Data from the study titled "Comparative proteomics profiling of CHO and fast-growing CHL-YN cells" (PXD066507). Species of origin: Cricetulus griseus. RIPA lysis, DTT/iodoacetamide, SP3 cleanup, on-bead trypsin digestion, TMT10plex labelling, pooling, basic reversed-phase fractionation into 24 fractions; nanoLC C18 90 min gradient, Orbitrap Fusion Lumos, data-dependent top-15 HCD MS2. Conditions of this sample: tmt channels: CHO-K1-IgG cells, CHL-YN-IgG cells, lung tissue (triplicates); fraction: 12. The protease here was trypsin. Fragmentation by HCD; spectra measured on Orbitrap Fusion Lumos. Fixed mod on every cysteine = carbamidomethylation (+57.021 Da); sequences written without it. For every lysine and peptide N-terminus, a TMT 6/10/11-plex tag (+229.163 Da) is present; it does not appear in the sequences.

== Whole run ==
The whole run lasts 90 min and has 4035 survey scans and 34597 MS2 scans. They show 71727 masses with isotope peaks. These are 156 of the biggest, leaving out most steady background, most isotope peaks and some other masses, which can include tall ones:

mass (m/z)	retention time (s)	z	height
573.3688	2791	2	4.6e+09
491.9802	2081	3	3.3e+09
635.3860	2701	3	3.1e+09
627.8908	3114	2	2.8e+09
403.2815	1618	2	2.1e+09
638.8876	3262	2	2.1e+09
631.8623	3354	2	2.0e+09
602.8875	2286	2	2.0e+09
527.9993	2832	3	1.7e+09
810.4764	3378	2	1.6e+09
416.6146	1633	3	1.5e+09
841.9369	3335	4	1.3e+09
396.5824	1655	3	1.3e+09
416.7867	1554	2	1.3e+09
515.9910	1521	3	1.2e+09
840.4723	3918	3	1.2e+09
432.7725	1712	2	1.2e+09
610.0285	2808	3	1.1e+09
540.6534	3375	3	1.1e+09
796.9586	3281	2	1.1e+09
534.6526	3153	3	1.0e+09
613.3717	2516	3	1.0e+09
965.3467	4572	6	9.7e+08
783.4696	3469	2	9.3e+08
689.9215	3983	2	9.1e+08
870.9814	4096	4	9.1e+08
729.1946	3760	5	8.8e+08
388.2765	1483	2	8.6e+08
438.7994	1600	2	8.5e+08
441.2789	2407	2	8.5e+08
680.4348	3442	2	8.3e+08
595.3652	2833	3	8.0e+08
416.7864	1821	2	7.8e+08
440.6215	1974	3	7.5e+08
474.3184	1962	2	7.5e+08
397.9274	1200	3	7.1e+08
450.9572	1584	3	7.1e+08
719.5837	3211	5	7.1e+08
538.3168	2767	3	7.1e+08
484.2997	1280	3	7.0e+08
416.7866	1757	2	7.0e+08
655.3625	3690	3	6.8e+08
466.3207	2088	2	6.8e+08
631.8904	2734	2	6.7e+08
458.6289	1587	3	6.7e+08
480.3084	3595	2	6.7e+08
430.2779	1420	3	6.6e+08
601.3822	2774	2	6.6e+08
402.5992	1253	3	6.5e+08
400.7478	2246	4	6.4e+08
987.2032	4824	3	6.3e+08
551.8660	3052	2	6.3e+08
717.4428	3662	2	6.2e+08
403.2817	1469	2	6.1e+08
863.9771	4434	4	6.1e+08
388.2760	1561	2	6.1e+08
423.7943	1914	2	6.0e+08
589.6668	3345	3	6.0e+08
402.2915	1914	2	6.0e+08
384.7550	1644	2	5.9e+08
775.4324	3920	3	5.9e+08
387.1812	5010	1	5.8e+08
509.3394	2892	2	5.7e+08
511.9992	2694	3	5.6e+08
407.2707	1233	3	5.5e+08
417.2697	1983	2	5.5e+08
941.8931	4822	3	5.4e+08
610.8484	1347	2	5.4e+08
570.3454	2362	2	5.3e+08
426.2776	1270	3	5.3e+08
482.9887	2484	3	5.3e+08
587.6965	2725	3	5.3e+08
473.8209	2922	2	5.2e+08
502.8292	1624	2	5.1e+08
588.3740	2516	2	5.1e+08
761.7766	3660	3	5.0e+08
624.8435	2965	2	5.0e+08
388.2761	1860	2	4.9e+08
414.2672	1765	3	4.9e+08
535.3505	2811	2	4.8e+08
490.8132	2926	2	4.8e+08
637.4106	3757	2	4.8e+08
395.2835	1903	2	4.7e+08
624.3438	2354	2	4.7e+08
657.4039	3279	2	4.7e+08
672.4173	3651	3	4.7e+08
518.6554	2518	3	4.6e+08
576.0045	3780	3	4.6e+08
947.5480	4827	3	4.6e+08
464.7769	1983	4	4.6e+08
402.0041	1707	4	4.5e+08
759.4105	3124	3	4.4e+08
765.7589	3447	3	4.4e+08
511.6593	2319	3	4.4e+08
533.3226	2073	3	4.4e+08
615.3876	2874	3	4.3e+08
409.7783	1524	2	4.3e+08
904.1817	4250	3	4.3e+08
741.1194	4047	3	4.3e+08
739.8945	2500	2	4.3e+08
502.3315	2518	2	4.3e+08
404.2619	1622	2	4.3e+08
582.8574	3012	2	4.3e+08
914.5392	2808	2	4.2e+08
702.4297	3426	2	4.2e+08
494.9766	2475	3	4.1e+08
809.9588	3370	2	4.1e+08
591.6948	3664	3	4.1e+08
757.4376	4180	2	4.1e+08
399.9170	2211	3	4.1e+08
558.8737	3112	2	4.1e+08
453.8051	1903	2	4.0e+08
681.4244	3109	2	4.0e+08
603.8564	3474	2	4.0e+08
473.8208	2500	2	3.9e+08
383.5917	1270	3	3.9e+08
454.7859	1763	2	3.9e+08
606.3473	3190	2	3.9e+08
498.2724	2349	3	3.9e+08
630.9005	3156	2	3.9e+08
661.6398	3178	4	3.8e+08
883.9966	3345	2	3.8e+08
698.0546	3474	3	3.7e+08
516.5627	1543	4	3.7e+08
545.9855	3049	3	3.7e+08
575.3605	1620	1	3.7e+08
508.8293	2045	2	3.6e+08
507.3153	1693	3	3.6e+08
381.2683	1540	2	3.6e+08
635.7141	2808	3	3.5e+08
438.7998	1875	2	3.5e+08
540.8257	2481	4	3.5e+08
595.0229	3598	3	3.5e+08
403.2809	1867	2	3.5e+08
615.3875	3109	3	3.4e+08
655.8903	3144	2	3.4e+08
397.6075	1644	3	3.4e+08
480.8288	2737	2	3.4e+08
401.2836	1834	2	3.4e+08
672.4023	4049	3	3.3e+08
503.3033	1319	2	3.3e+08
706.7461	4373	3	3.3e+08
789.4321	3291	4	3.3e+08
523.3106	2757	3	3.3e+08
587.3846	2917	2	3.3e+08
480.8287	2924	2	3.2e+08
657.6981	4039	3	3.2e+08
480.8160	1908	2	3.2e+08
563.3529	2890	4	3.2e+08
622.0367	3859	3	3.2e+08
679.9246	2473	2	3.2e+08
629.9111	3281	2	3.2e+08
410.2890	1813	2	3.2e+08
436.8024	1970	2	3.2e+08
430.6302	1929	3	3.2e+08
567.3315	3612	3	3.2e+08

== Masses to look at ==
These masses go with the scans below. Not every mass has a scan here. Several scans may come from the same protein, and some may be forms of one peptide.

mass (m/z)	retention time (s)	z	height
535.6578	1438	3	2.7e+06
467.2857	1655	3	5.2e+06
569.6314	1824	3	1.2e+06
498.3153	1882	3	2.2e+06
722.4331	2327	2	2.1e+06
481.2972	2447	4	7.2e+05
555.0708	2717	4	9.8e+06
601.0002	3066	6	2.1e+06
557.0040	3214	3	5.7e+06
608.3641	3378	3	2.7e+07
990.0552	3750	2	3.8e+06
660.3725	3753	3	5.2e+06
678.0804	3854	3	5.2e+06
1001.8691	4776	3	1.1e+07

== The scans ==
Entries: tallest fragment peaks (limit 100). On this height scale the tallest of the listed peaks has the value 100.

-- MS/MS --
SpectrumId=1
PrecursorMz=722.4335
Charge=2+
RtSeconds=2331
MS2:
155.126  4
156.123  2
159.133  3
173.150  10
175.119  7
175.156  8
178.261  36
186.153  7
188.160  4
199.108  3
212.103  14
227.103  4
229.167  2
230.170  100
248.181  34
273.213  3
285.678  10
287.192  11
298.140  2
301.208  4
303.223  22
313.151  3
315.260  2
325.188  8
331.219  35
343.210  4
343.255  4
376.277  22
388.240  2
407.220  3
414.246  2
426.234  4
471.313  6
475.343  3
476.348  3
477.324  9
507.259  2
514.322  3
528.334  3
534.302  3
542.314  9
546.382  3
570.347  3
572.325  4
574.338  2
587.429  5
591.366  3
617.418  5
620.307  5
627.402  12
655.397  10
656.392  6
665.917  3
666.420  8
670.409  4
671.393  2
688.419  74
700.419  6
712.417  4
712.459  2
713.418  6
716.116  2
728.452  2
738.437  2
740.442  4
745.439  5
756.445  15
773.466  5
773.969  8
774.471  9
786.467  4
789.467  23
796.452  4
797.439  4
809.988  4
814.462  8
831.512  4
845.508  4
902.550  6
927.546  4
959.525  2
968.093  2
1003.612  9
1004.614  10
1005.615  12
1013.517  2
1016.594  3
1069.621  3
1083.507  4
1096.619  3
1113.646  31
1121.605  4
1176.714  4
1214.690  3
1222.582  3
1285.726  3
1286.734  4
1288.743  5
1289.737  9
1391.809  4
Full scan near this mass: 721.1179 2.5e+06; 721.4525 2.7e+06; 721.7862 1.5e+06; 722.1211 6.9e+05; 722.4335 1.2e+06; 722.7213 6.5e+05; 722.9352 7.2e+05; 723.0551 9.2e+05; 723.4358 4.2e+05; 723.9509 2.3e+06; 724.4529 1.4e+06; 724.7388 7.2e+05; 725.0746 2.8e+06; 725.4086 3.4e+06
First choice: TPNITPNTK
Assignment confidence: 0.99
Source protein: Anillin (Anln, A0A9J7JNQ8)
Peak labels: whole tag = 230.170 | a1 = 303.223 | internal TPN = 313.151 | internal PNI = 325.188 | b1 = 331.219 | y1 = 376.277 | internal PNIT = 426.234 | y2 = 477.324 | a3 = 514.322 | b3 = 542.314 | y3-NH3 = 574.338 | y3 = 591.366 | a4 = 627.402 | b4 = 655.397 | y4-H2O = 670.409 | y4-NH3 = 671.393 | y4 = 688.419 | a5 = 728.452 | b5-H2O = 738.437 | b5 = 756.445 | y5 = 789.467 | y6 = 902.550 | y7 = 1016.594 | y8-NH3 = 1096.619 | y8 = 1113.646

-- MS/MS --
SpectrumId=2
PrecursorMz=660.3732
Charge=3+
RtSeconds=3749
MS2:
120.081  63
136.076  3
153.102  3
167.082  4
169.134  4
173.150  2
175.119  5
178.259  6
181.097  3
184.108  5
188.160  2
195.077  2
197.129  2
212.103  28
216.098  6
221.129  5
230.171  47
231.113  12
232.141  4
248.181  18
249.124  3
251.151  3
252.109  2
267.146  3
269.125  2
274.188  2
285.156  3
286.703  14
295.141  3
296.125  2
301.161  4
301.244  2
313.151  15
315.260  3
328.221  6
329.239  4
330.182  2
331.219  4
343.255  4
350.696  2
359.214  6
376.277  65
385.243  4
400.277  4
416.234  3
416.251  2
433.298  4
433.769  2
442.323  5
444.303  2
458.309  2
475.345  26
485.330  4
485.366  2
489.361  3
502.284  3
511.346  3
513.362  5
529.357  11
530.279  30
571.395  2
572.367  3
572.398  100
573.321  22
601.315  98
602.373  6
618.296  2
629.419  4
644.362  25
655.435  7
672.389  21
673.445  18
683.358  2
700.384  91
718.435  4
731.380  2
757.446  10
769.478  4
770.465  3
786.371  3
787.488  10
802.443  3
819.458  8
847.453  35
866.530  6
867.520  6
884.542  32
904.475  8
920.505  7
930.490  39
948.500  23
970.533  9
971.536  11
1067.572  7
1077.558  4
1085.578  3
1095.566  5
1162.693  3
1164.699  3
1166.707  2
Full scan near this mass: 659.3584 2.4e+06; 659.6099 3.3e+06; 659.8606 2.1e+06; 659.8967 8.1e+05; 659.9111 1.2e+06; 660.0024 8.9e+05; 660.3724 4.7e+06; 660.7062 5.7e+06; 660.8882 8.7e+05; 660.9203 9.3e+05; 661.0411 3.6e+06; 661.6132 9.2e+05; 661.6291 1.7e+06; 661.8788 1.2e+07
First choice: EGNAVFTFPNTPVK
Assignment confidence: 0.99
Source protein: Sulfide:quinone oxidoreductase, mitochondrial (Sqor, A0A8C2MSC4)
Peak labels: immonium F = 120.081 | internal PV-CO = 169.134 | internal PN-CO = 184.108 | internal PV = 197.129 | internal PN = 212.103 | internal NT = 216.098 | internal FT-CO = 221.129 | whole tag = 230.171 | internal FT-H2O = 231.113 | internal FT = 249.124 | internal NAV = 285.156 | y3 2+ = 286.703 | internal PNT-H2O = 295.141 | internal PNT = 313.151 | y4-H2O 2+ = 328.221 | a1 = 331.219 | b1 = 359.214 | y1 = 376.277 | y5-H2O 2+ = 385.243 | b2 = 416.234 | y6-H2O 2+ = 433.769 | y2 = 475.345 | a3 = 502.284 | b3 = 530.279 | y3 = 572.398 | a4 = 573.321 | b4 = 601.315 | y4-H2O = 655.435 | a5 = 672.389 | y4 = 673.445 | b5-NH3 = 683.358 | b5 = 700.384 | y5-H2O = 769.478 | y5-NH3 = 770.465 | y5 = 787.488 | y13-NH3 2+ = 802.443 | a6 = 819.458 | b6 = 847.453 | y6-H2O = 866.530 | y6-NH3 = 867.520 | y6 = 884.542 | a7 = 920.505 | b7-H2O = 930.490 | b7 = 948.500 | a8 = 1067.572 | b8-H2O = 1077.558 | b8 = 1095.566

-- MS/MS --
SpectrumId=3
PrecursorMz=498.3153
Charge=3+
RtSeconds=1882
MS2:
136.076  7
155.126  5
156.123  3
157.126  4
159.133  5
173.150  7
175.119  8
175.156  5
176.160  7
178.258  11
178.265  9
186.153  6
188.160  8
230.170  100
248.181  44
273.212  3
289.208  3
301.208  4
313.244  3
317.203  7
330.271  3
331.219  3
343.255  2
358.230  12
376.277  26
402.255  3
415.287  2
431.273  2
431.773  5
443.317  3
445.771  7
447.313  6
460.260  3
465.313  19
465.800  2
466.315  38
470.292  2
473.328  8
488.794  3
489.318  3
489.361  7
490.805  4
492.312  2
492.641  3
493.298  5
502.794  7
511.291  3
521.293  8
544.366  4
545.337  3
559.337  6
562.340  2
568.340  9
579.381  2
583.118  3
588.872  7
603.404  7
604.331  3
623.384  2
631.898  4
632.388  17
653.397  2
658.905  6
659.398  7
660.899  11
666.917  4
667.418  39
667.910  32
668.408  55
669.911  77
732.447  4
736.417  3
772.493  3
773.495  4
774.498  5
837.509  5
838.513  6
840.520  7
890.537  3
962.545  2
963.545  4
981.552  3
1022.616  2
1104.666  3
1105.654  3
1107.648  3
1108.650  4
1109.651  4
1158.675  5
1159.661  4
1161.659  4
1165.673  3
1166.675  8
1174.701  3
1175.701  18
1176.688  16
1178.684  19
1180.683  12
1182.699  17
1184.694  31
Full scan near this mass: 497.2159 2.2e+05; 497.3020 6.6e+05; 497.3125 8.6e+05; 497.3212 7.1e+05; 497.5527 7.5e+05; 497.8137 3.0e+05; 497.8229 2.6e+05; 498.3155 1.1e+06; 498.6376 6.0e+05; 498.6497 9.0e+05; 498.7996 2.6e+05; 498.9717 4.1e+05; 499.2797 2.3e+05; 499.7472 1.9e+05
First choice: SSKENLK
Assignment confidence: 0.90
Source protein: Nesprin-2 (Syne2, A0A9J7G3Y9)
Peak labels: whole tag = 230.170 | a1 = 289.208 | b1 = 317.203 | y1 = 376.277 | b4 2+ = 445.771 | y2 = 489.361 | precursor-H2O 3+ = 492.312 | precursor-NH3 3+ = 492.641 | b5 2+ = 502.794 | b6 2+ = 559.337 | y6 2+ = 588.872 | y3 = 603.404 | y4 = 732.447 | b4 = 890.537

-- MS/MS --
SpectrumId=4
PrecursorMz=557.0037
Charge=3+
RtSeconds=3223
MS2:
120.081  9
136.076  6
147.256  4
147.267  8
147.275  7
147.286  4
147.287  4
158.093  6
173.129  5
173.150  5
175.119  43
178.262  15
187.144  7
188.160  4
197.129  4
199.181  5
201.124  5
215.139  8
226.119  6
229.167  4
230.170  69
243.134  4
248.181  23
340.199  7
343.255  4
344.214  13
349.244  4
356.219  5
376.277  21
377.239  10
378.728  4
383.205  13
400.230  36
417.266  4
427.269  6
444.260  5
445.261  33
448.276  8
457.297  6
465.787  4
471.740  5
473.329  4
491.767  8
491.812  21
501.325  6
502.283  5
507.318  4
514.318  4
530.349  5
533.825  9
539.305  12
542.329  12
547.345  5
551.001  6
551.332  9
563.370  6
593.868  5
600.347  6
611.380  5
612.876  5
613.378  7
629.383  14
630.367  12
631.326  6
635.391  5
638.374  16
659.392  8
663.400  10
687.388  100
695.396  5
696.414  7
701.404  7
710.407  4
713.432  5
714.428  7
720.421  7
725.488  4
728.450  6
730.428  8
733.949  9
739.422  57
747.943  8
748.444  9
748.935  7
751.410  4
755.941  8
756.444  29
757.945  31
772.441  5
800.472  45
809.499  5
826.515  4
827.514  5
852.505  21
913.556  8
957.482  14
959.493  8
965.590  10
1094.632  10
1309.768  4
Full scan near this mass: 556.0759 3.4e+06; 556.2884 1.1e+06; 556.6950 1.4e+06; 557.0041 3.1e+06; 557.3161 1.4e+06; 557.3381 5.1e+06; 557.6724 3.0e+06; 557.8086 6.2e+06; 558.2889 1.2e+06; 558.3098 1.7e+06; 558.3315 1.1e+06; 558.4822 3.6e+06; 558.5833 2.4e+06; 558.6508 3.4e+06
First choice: NTLELITVRPQR
Assignment confidence: 0.99
Source protein: Anillin (Anln, A0A9J7JNQ8)
Peak labels: y1-NH3 = 158.093 | internal TV-CO = 173.129 | y1 = 175.119 | internal TL-CO = 187.144 | internal TL-H2O = 197.129 | internal TV = 201.124 | internal TL = 215.139 | internal PQ = 226.119 | whole tag = 230.170 | internal LE = 243.134 | b1 = 344.214 | internal LEL = 356.219 | y6 2+ = 378.728 | y3-NH3 = 383.205 | y3 = 400.230 | a2 = 417.266 | b2 = 445.261 | y8 2+ = 491.812 | a3 = 530.349 | y4-NH3 = 539.305 | precursor-H2O 3+ = 551.001 | precursor-NH3 3+ = 551.332 | y10 2+ = 612.876 | y10 2+ iso1 = 613.378 | b9 2+ = 635.391 | y5-NH3 = 638.374 | a4 = 659.392 | y11 2+ = 663.400 | b4 = 687.388 | y6-NH3 = 739.422 | b11 2+ = 747.943 | b11 2+ iso1 = 748.444 | y6 = 756.444 | b5 = 800.472 | y7-NH3 = 852.505 | b6 = 913.556 | y8-NH3 = 965.590 | y9-NH3 = 1094.632

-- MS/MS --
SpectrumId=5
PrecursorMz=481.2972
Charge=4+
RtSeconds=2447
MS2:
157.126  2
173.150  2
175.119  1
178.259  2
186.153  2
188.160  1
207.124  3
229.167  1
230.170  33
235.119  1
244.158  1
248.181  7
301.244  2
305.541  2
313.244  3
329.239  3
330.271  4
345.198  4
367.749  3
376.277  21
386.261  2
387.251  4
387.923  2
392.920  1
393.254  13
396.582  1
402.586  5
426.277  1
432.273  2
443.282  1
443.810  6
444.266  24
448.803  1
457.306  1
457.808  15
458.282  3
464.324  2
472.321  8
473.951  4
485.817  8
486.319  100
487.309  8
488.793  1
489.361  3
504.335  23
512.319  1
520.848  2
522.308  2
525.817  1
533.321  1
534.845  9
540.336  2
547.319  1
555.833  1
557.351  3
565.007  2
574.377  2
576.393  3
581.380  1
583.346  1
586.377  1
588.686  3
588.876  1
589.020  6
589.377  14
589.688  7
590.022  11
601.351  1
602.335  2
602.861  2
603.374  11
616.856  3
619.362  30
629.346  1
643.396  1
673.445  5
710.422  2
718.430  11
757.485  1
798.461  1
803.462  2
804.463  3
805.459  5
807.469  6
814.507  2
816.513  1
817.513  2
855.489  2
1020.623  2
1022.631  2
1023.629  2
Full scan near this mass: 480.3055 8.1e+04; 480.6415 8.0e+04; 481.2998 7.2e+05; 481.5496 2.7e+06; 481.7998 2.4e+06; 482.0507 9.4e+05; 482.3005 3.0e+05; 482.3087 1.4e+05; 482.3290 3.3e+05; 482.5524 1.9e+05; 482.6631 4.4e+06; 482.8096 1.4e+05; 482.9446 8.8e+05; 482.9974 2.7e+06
First choice: FKETERPSIK
Assignment confidence: 0.90
Source protein: Anillin (Anln, A0A9J7JNQ8)
Peak labels: whole tag = 230.170 | b2 2+ = 367.749 | y1 = 376.277 | b3 2+ = 432.273 | y2 = 489.361 | b5 2+ = 547.319 | y3 = 576.393 | b6-NH3 2+ = 616.856 | y4 = 673.445
Further peaks fit a co-eluting peptide: VDLKGPHVDQK (4+), giving b2 = 444.266 | y2 = 504.335 | b3 = 557.351 | y3 = 619.362 | y4 = 718.430 | y5 = 855.489

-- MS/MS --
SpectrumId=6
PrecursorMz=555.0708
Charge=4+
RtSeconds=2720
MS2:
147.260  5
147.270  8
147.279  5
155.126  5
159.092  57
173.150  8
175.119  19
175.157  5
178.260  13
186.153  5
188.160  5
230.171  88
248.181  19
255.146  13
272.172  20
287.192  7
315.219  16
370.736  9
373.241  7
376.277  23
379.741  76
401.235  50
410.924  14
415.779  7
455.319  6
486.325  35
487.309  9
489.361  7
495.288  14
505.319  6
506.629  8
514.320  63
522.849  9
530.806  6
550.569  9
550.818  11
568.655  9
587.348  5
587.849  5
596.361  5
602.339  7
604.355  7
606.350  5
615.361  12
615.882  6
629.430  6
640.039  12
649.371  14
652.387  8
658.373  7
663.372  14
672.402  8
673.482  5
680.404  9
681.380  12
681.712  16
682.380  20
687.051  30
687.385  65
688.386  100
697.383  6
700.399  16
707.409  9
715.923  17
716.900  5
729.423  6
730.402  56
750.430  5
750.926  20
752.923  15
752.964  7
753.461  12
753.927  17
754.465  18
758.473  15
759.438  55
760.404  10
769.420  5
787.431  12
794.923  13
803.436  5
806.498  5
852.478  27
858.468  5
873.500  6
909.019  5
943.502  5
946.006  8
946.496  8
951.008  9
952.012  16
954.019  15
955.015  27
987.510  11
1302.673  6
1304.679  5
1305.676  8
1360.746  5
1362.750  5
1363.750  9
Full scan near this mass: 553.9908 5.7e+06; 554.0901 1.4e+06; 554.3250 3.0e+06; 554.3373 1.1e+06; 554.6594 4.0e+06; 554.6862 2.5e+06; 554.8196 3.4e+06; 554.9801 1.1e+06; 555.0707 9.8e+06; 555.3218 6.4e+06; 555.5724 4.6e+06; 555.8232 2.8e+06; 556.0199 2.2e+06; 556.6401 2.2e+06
First choice: GNLWSAEKDEKPR
Assignment confidence: 0.99
Source protein: Anillin (Anln, A0A9J7JNQ8)
Peak labels: immonium W = 159.092 | y1 = 175.119 | whole tag = 230.171 | y2-NH3 = 255.146 | y2 = 272.172 | b1 = 287.192 | y3 2+ = 315.219 | y4-H2O 2+ = 370.736 | a2 = 373.241 | y4 2+ = 379.741 | b2 = 401.235 | y6 3+ = 410.924 | internal KP = 455.319 | a3 = 486.325 | internal EK = 487.309 | y9 3+ = 506.629 | b3 = 514.320 | precursor-H2O 4+ = 550.569 | precursor-NH3 4+ = 550.818 | y10 3+ = 568.655 | internal EKD = 602.339 | y11 3+ = 606.350 | y6 2+ = 615.882 | y3 = 629.430 | b11 3+ = 649.371 | a4 = 672.402 | y7 2+ = 680.404 | b4 = 700.399 | y8-NH3 2+ = 707.409 | y8 2+ = 715.923 | b9 2+ = 730.402 | y9-H2O 2+ = 750.430 | y9-NH3 2+ = 750.926 | y4 = 758.473 | y9 2+ = 759.438 | b5-H2O = 769.420 | b5 = 787.431 | b10 2+ = 794.923 | y10 2+ = 852.478 | b6 = 858.468 | y5 = 873.500 | y11 2+ = 909.019 | b7 = 987.510

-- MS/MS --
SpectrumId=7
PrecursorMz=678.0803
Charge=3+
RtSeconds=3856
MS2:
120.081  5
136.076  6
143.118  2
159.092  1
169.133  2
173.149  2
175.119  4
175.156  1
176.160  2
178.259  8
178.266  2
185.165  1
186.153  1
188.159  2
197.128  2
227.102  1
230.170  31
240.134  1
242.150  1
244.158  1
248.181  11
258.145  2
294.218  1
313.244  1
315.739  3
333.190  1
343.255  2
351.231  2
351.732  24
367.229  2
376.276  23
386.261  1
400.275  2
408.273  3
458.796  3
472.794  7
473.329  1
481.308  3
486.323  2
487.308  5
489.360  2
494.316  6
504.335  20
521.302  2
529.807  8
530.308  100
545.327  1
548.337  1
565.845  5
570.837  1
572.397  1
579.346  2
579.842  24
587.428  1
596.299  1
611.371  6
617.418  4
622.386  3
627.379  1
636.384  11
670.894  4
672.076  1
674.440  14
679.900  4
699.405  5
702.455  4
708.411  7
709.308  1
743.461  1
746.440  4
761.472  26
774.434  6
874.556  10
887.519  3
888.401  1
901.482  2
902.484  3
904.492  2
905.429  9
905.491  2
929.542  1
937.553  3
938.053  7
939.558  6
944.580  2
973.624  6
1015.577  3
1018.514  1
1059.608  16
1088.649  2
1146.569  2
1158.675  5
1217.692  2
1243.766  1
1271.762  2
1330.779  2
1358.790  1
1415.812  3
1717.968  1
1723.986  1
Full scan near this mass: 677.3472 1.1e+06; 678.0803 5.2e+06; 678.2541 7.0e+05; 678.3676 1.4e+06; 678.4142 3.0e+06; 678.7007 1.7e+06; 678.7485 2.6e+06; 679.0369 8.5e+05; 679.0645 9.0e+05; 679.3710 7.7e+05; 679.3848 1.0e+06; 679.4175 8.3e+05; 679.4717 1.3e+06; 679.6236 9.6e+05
First choice: KDIEDVLSGIQK
Assignment confidence: 0.99
Source protein: Calcium uptake protein 2, mitochondrial (Micu2, A0A8C2MNG8)
Peak labels: whole tag = 230.170 | internal LSG-H2O = 240.134 | internal IQ = 242.150 | y2-NH3 2+ = 244.158 | internal LSG = 258.145 | b1 2+ = 294.218 | b2 2+ = 351.732 | y1 = 376.276 | b3 2+ = 408.273 | b4 2+ = 472.794 | y2-H2O = 486.323 | y2 = 504.335 | b5-H2O 2+ = 521.302 | b5 2+ = 530.308 | b6-H2O 2+ = 570.837 | b6 2+ = 579.842 | b1 = 587.428 | y3 = 617.418 | b7-H2O 2+ = 627.379 | b7 2+ = 636.384 | b8-H2O 2+ = 670.894 | precursor-H2O 3+ = 672.076 | y4 = 674.440 | b8 2+ = 679.900 | b9-H2O 2+ = 699.405 | b2 = 702.455 | b9 2+ = 708.411 | y5-H2O = 743.461 | y5 = 761.472 | y6 = 874.556 | b4 = 944.580 | y7 = 973.624 | b5 = 1059.608 | y8 = 1088.649 | b6 = 1158.675 | y9 = 1217.692 | a7 = 1243.766 | b7 = 1271.762 | y10 = 1330.779 | b8 = 1358.790 | b9 = 1415.812

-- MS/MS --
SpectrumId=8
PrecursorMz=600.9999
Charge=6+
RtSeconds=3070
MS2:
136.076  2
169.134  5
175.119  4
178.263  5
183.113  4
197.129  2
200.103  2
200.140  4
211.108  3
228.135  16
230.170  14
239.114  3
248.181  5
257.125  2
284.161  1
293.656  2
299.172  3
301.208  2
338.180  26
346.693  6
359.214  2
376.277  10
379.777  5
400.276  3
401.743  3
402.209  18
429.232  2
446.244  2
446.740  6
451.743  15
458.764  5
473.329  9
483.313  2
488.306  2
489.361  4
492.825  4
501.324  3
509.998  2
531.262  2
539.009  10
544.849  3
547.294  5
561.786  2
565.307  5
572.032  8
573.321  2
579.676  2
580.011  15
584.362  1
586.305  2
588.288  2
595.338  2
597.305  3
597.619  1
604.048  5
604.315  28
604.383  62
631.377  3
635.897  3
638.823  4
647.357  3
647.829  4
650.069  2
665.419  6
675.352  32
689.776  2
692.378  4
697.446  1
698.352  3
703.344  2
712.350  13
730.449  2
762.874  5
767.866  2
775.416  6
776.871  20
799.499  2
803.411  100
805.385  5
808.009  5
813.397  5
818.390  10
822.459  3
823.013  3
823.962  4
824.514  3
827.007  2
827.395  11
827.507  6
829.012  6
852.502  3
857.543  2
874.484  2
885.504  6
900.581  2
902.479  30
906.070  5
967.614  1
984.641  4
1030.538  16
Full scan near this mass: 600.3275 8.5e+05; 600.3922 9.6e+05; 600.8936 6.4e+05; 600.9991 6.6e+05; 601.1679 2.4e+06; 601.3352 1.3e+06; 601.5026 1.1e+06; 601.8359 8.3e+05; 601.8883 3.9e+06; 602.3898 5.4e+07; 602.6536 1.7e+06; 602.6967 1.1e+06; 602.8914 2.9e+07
First choice: VYREDETATEETHPVSWKPEIIKR
Assignment confidence: 0.99
Source protein: Pleiotropic regulator 1 (Plrg1, A0A8C2M149)
Peak labels: immonium Y = 136.076 | y1 = 175.119 | whole tag = 230.170 | internal PVS = 284.161 | y4 2+ = 379.777 | b5 2+ = 446.740 | y6 2+ = 492.825 | y8 3+ = 509.998 | y9 3+ = 539.009 | b7 2+ = 561.786 | y10 3+ = 572.032 | internal KPE = 584.362 | b8 2+ = 597.305 | b13 3+ = 597.619 | y11 3+ = 604.383 | b3-NH3 = 631.377 | b9-H2O 2+ = 638.823 | b9 2+ = 647.829 | y12 3+ = 650.069 | internal KPEI = 697.446 | b10-H2O 2+ = 703.344 | b10 2+ = 712.350 | internal VSWK = 730.449 | b11-H2O 2+ = 767.866 | b11 2+ = 776.871 | y9-NH3 2+ = 799.499 | y9 2+ = 808.009 | b12-H2O 2+ = 818.390 | b12 2+ = 827.395 | y10 2+ = 857.543 | y11 2+ = 906.070 | y6-NH3 = 967.614 | y6 = 984.641

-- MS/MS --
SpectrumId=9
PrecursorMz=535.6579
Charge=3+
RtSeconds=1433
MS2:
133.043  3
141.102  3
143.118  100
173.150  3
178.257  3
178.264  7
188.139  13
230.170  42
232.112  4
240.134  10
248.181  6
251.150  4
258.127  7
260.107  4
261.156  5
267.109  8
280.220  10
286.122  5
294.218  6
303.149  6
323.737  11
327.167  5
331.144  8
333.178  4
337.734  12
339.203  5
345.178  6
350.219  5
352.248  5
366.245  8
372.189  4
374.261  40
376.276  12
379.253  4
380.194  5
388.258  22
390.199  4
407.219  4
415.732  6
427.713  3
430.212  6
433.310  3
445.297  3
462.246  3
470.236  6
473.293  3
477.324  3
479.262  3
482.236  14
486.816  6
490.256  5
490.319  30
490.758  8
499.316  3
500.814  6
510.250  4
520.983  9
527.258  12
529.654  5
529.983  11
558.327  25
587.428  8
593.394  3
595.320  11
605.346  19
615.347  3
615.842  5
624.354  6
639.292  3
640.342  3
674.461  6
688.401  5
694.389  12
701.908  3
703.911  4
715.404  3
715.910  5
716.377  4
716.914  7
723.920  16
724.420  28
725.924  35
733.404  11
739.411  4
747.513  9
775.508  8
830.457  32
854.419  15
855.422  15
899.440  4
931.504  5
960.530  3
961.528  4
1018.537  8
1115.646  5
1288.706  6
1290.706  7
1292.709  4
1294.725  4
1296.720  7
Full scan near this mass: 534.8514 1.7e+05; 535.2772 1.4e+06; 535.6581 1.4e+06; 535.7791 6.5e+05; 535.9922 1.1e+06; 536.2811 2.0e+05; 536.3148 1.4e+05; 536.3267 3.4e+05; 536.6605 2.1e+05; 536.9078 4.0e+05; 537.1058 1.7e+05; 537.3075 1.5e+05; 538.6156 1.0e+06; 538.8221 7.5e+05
First choice: KSTPQDNK
Assignment confidence: 0.99
Source protein: F-box/WD repeat-containing protein 10 (I79_001758, G3GVL6)
Peak labels: whole tag = 230.170 | b1 2+ = 294.218 | internal TPQ = 327.167 | b2 2+ = 337.734 | y1 = 376.276 | b3-H2O 2+ = 379.253 | b3 2+ = 388.258 | y5-NH3 2+ = 407.219 | y5 2+ = 415.732 | y2-NH3 = 473.293 | y2 = 490.319 | b5 2+ = 500.814 | precursor-H2O 3+ = 529.654 | precursor-NH3 3+ = 529.983 | b6 2+ = 558.327 | b1 = 587.428 | y3 = 605.346 | b7 2+ = 615.347 | b2 = 674.461 | y4-NH3 = 716.377 | y4 = 733.404 | a3 = 747.513 | b3 = 775.508 | y5 = 830.457 | y6 = 931.504 | y7 = 1018.537 | b6 = 1115.646

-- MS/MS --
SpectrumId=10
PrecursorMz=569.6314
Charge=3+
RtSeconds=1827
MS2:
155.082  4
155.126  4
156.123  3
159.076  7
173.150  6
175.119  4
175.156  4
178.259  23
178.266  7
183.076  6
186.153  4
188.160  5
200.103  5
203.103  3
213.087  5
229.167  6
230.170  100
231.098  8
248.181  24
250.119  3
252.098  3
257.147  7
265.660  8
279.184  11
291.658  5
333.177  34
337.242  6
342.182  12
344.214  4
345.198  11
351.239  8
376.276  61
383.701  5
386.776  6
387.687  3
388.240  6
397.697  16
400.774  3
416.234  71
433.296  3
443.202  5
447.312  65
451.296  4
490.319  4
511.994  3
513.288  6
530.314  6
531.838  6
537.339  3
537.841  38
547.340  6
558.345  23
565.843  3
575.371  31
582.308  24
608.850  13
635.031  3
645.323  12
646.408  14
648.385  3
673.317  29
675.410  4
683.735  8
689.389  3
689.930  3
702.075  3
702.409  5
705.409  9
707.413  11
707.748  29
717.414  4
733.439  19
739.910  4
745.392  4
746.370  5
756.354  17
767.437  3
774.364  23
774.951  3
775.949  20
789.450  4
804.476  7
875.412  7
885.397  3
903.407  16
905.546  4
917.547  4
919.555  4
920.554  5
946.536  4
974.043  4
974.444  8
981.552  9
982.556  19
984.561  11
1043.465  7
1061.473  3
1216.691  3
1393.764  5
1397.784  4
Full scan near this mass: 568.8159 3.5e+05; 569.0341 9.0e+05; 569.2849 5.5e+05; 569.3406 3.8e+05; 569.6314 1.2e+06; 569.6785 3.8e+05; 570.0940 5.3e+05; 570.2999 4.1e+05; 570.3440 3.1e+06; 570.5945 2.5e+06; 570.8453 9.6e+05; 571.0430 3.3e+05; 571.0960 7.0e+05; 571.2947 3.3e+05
First choice: DAPCTEASAQAK
Assignment confidence: 0.99
Source protein: Nesprin-2 (Syne2, A0A9J7G3Y9)
Peak labels: whole tag = 230.170 | b1 = 345.198 | y1 = 376.276 | a2 = 388.240 | b2 = 416.234 | y2 = 447.312 | b3 = 513.288 | y3-NH3 = 558.345 | y3 = 575.371 | a4 = 645.323 | y4 = 646.408 | b4 = 673.317 | y5 = 733.439 | a5 = 746.370 | b5-H2O = 756.354 | b5 = 774.364 | y6 = 804.476 | a6 = 875.412 | b6-H2O = 885.397 | b6 = 903.407 | b7 = 974.444 | b8-H2O = 1043.465 | b8 = 1061.473

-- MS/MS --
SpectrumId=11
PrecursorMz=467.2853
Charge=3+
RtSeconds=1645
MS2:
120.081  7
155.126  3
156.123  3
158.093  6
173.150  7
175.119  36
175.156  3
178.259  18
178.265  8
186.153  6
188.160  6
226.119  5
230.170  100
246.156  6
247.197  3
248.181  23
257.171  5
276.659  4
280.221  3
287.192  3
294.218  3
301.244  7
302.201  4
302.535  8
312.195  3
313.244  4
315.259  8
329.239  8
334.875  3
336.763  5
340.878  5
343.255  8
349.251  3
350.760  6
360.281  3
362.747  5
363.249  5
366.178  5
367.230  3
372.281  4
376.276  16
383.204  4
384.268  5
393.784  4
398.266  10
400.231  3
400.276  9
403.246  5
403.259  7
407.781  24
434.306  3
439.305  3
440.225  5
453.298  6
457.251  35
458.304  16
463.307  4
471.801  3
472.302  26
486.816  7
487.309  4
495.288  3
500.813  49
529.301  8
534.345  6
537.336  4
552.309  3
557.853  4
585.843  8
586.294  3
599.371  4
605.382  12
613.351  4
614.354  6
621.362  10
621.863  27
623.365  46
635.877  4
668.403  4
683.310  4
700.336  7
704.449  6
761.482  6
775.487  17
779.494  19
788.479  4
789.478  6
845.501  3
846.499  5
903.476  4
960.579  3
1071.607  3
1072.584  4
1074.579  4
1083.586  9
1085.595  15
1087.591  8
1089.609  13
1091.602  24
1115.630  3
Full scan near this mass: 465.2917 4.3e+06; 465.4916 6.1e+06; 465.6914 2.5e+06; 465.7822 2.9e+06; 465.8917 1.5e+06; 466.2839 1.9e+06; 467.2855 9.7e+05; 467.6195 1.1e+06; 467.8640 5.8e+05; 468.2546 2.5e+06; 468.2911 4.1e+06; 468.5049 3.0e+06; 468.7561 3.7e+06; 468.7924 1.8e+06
First choice: LKNEGPQR
Assignment confidence: 0.99
Source protein: Anillin (Anln, A0A9J7JNQ8)
Peak labels: y1-NH3 = 158.093 | y1 = 175.119 | whole tag = 230.170 | a1 = 315.259 | b1 = 343.255 | b2 2+ = 350.760 | y3-NH3 = 383.204 | y3 = 400.231 | b3 2+ = 407.781 | y4-NH3 = 440.225 | y4 = 457.251 | b4 2+ = 472.302 | b5 2+ = 500.813 | y7 2+ = 529.301 | y5 = 586.294 | y6-NH3 = 683.310 | y6 = 700.336

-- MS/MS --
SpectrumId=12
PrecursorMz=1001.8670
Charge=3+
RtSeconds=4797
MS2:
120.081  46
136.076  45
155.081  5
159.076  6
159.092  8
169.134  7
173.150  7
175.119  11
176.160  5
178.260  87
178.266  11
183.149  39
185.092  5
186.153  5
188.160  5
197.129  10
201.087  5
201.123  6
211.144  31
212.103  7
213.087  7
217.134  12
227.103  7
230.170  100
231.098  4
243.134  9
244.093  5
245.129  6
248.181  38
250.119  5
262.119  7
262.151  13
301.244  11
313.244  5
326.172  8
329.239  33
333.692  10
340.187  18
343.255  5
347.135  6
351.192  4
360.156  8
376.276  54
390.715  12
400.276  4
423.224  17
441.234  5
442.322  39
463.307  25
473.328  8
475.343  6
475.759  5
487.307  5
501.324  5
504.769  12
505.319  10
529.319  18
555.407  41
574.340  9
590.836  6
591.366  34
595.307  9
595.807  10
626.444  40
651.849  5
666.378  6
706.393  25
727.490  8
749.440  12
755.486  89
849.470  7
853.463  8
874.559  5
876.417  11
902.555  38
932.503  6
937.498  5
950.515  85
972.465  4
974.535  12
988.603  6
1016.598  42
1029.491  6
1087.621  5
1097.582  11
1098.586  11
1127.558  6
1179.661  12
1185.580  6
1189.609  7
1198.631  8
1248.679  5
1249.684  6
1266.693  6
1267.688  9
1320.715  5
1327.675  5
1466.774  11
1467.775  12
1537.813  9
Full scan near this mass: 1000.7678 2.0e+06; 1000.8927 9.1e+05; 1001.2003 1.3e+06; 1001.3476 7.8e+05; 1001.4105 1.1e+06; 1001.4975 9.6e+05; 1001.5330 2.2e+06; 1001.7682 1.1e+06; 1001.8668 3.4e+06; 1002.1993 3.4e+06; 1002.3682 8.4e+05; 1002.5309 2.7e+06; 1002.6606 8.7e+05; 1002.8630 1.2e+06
First choice: VILAEFNYSAEPLETFPFDQSK
Assignment confidence: 0.99
Source protein: Sulfide:quinone oxidoreductase, mitochondrial (Sqor, A0A8C2MSC4)
Peak labels: immonium F = 120.081 | immonium Y = 136.076 | internal SA = 159.076 | internal PL-CO = 183.149 | internal AE = 201.087 | internal PL = 211.144 | internal ET-H2O = 213.087 | internal FP-CO = 217.134 | internal EP = 227.103 | whole tag = 230.170 | internal ET = 231.098 | internal LE = 243.134 | internal DQ = 244.093 | internal FP = 245.129 | internal FN = 262.119 | a1 = 301.244 | b1 = 329.239 | internal EPL = 340.187 | internal PFD = 360.156 | y1 = 376.276 | internal PLET = 441.234 | b2 = 442.322 | y2 = 463.307 | y6 2+ = 475.759 | b3 = 555.407 | y3-NH3 = 574.340 | y3 = 591.366 | b4 = 626.444 | y4 = 706.393 | a5 = 727.490 | b5 = 755.486 | y5 = 853.463 | a6 = 874.559 | b6 = 902.555 | y6-H2O = 932.503 | y6 = 950.515 | a7 = 988.603 | b7 = 1016.598 | y7 = 1097.582 | y7 iso1 = 1098.586 | b8 = 1179.661 | y8 = 1198.631 | b9-H2O = 1248.679 | b9-H2O iso1 = 1249.684 | b9 = 1266.693 | b9 iso1 = 1267.688 | b10-NH3 = 1320.715 | y9 = 1327.675 | b11 = 1466.774 | b11 iso1 = 1467.775 | y11 = 1537.813

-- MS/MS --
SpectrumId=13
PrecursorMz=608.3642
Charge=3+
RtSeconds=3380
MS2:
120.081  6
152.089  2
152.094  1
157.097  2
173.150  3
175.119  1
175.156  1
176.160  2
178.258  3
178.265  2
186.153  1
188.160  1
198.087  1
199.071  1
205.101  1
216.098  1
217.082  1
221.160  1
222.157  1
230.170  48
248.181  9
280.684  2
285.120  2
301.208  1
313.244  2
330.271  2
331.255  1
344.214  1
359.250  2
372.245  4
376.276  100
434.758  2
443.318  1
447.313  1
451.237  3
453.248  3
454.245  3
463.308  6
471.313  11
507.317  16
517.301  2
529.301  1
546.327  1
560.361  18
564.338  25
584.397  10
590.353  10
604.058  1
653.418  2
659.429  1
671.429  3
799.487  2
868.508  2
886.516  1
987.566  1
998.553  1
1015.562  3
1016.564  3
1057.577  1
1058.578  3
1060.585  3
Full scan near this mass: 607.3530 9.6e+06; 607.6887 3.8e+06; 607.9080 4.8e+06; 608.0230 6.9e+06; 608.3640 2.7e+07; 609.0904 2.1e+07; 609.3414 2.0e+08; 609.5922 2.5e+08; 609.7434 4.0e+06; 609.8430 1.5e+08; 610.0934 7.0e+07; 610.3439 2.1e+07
First choice: AAVISQSEFVPSK isolated at M+2
Assignment confidence: 0.90
Source protein: Anillin (Anln, A0A9J7JNQ8)
Peak labels: immonium F = 120.081 | internal SQ-H2O = 198.087 | internal SE-H2O = 199.071 | internal SQ = 216.098 | internal SE = 217.082 | whole tag = 230.170 | y3 2+ = 280.684 | b1 = 301.208 | y1-NH3 = 359.250 | b2 = 372.245 | y1 = 376.276 | a3 = 443.318 | y2 = 463.308 | b3 = 471.313 | y3 = 560.361 | b4 = 584.397 | b5-H2O = 653.418 | y4 = 659.429 | b5 = 671.429 | b6 = 799.487 | b7-H2O = 868.508 | b7 = 886.516 | a8 = 987.566 | b8 = 1015.562 | b8 iso1 = 1016.564

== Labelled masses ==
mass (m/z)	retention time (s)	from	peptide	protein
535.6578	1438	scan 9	KSTPQDNK	F-box/WD repeat-containing protein 10 (G3GVL6)
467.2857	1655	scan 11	LKNEGPQR	Anln
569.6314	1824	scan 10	DAPCTEASAQAK	Syne2
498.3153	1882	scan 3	SSKENLK	Syne2
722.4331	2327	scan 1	TPNITPNTK	Anln
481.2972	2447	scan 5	FKETERPSIK	Anln
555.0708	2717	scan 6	GNLWSAEKDEKPR	Anln
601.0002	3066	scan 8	VYREDETATEETHPVSWKPEIIKR	Plrg1
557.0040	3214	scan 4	NTLELITVRPQR	Anln
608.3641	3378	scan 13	AAVISQSEFVPSK isolated at M+2	Anln
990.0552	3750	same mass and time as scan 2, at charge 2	EGNAVFTFPNTPVK	Sqor
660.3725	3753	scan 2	EGNAVFTFPNTPVK	Sqor
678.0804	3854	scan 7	KDIEDVLSGIQK	Micu2
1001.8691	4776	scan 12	VILAEFNYSAEPLETFPFDQSK	Sqor

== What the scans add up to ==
- Scans 1, 4, 5, 6, 11 and 13: 6 peptides of Anillin (Anln, A0A9J7JNQ8). These scans cover residues 396-404, 444-456, 676-685, 775-782, 786-798 and 1069-1080 of its 1139 residues.
- Scans 2 and 12: 2 peptides of Sulfide:quinone oxidoreductase, mitochondrial (Sqor, A0A8C2MSC4). These scans cover residues 188-201 and 389-410 of its 451 residues.
- Scans 3 and 10: 2 peptides of Nesprin-2 (Syne2, A0A9J7G3Y9). These scans cover residues 239-245 and 289-300 of its 6911 residues.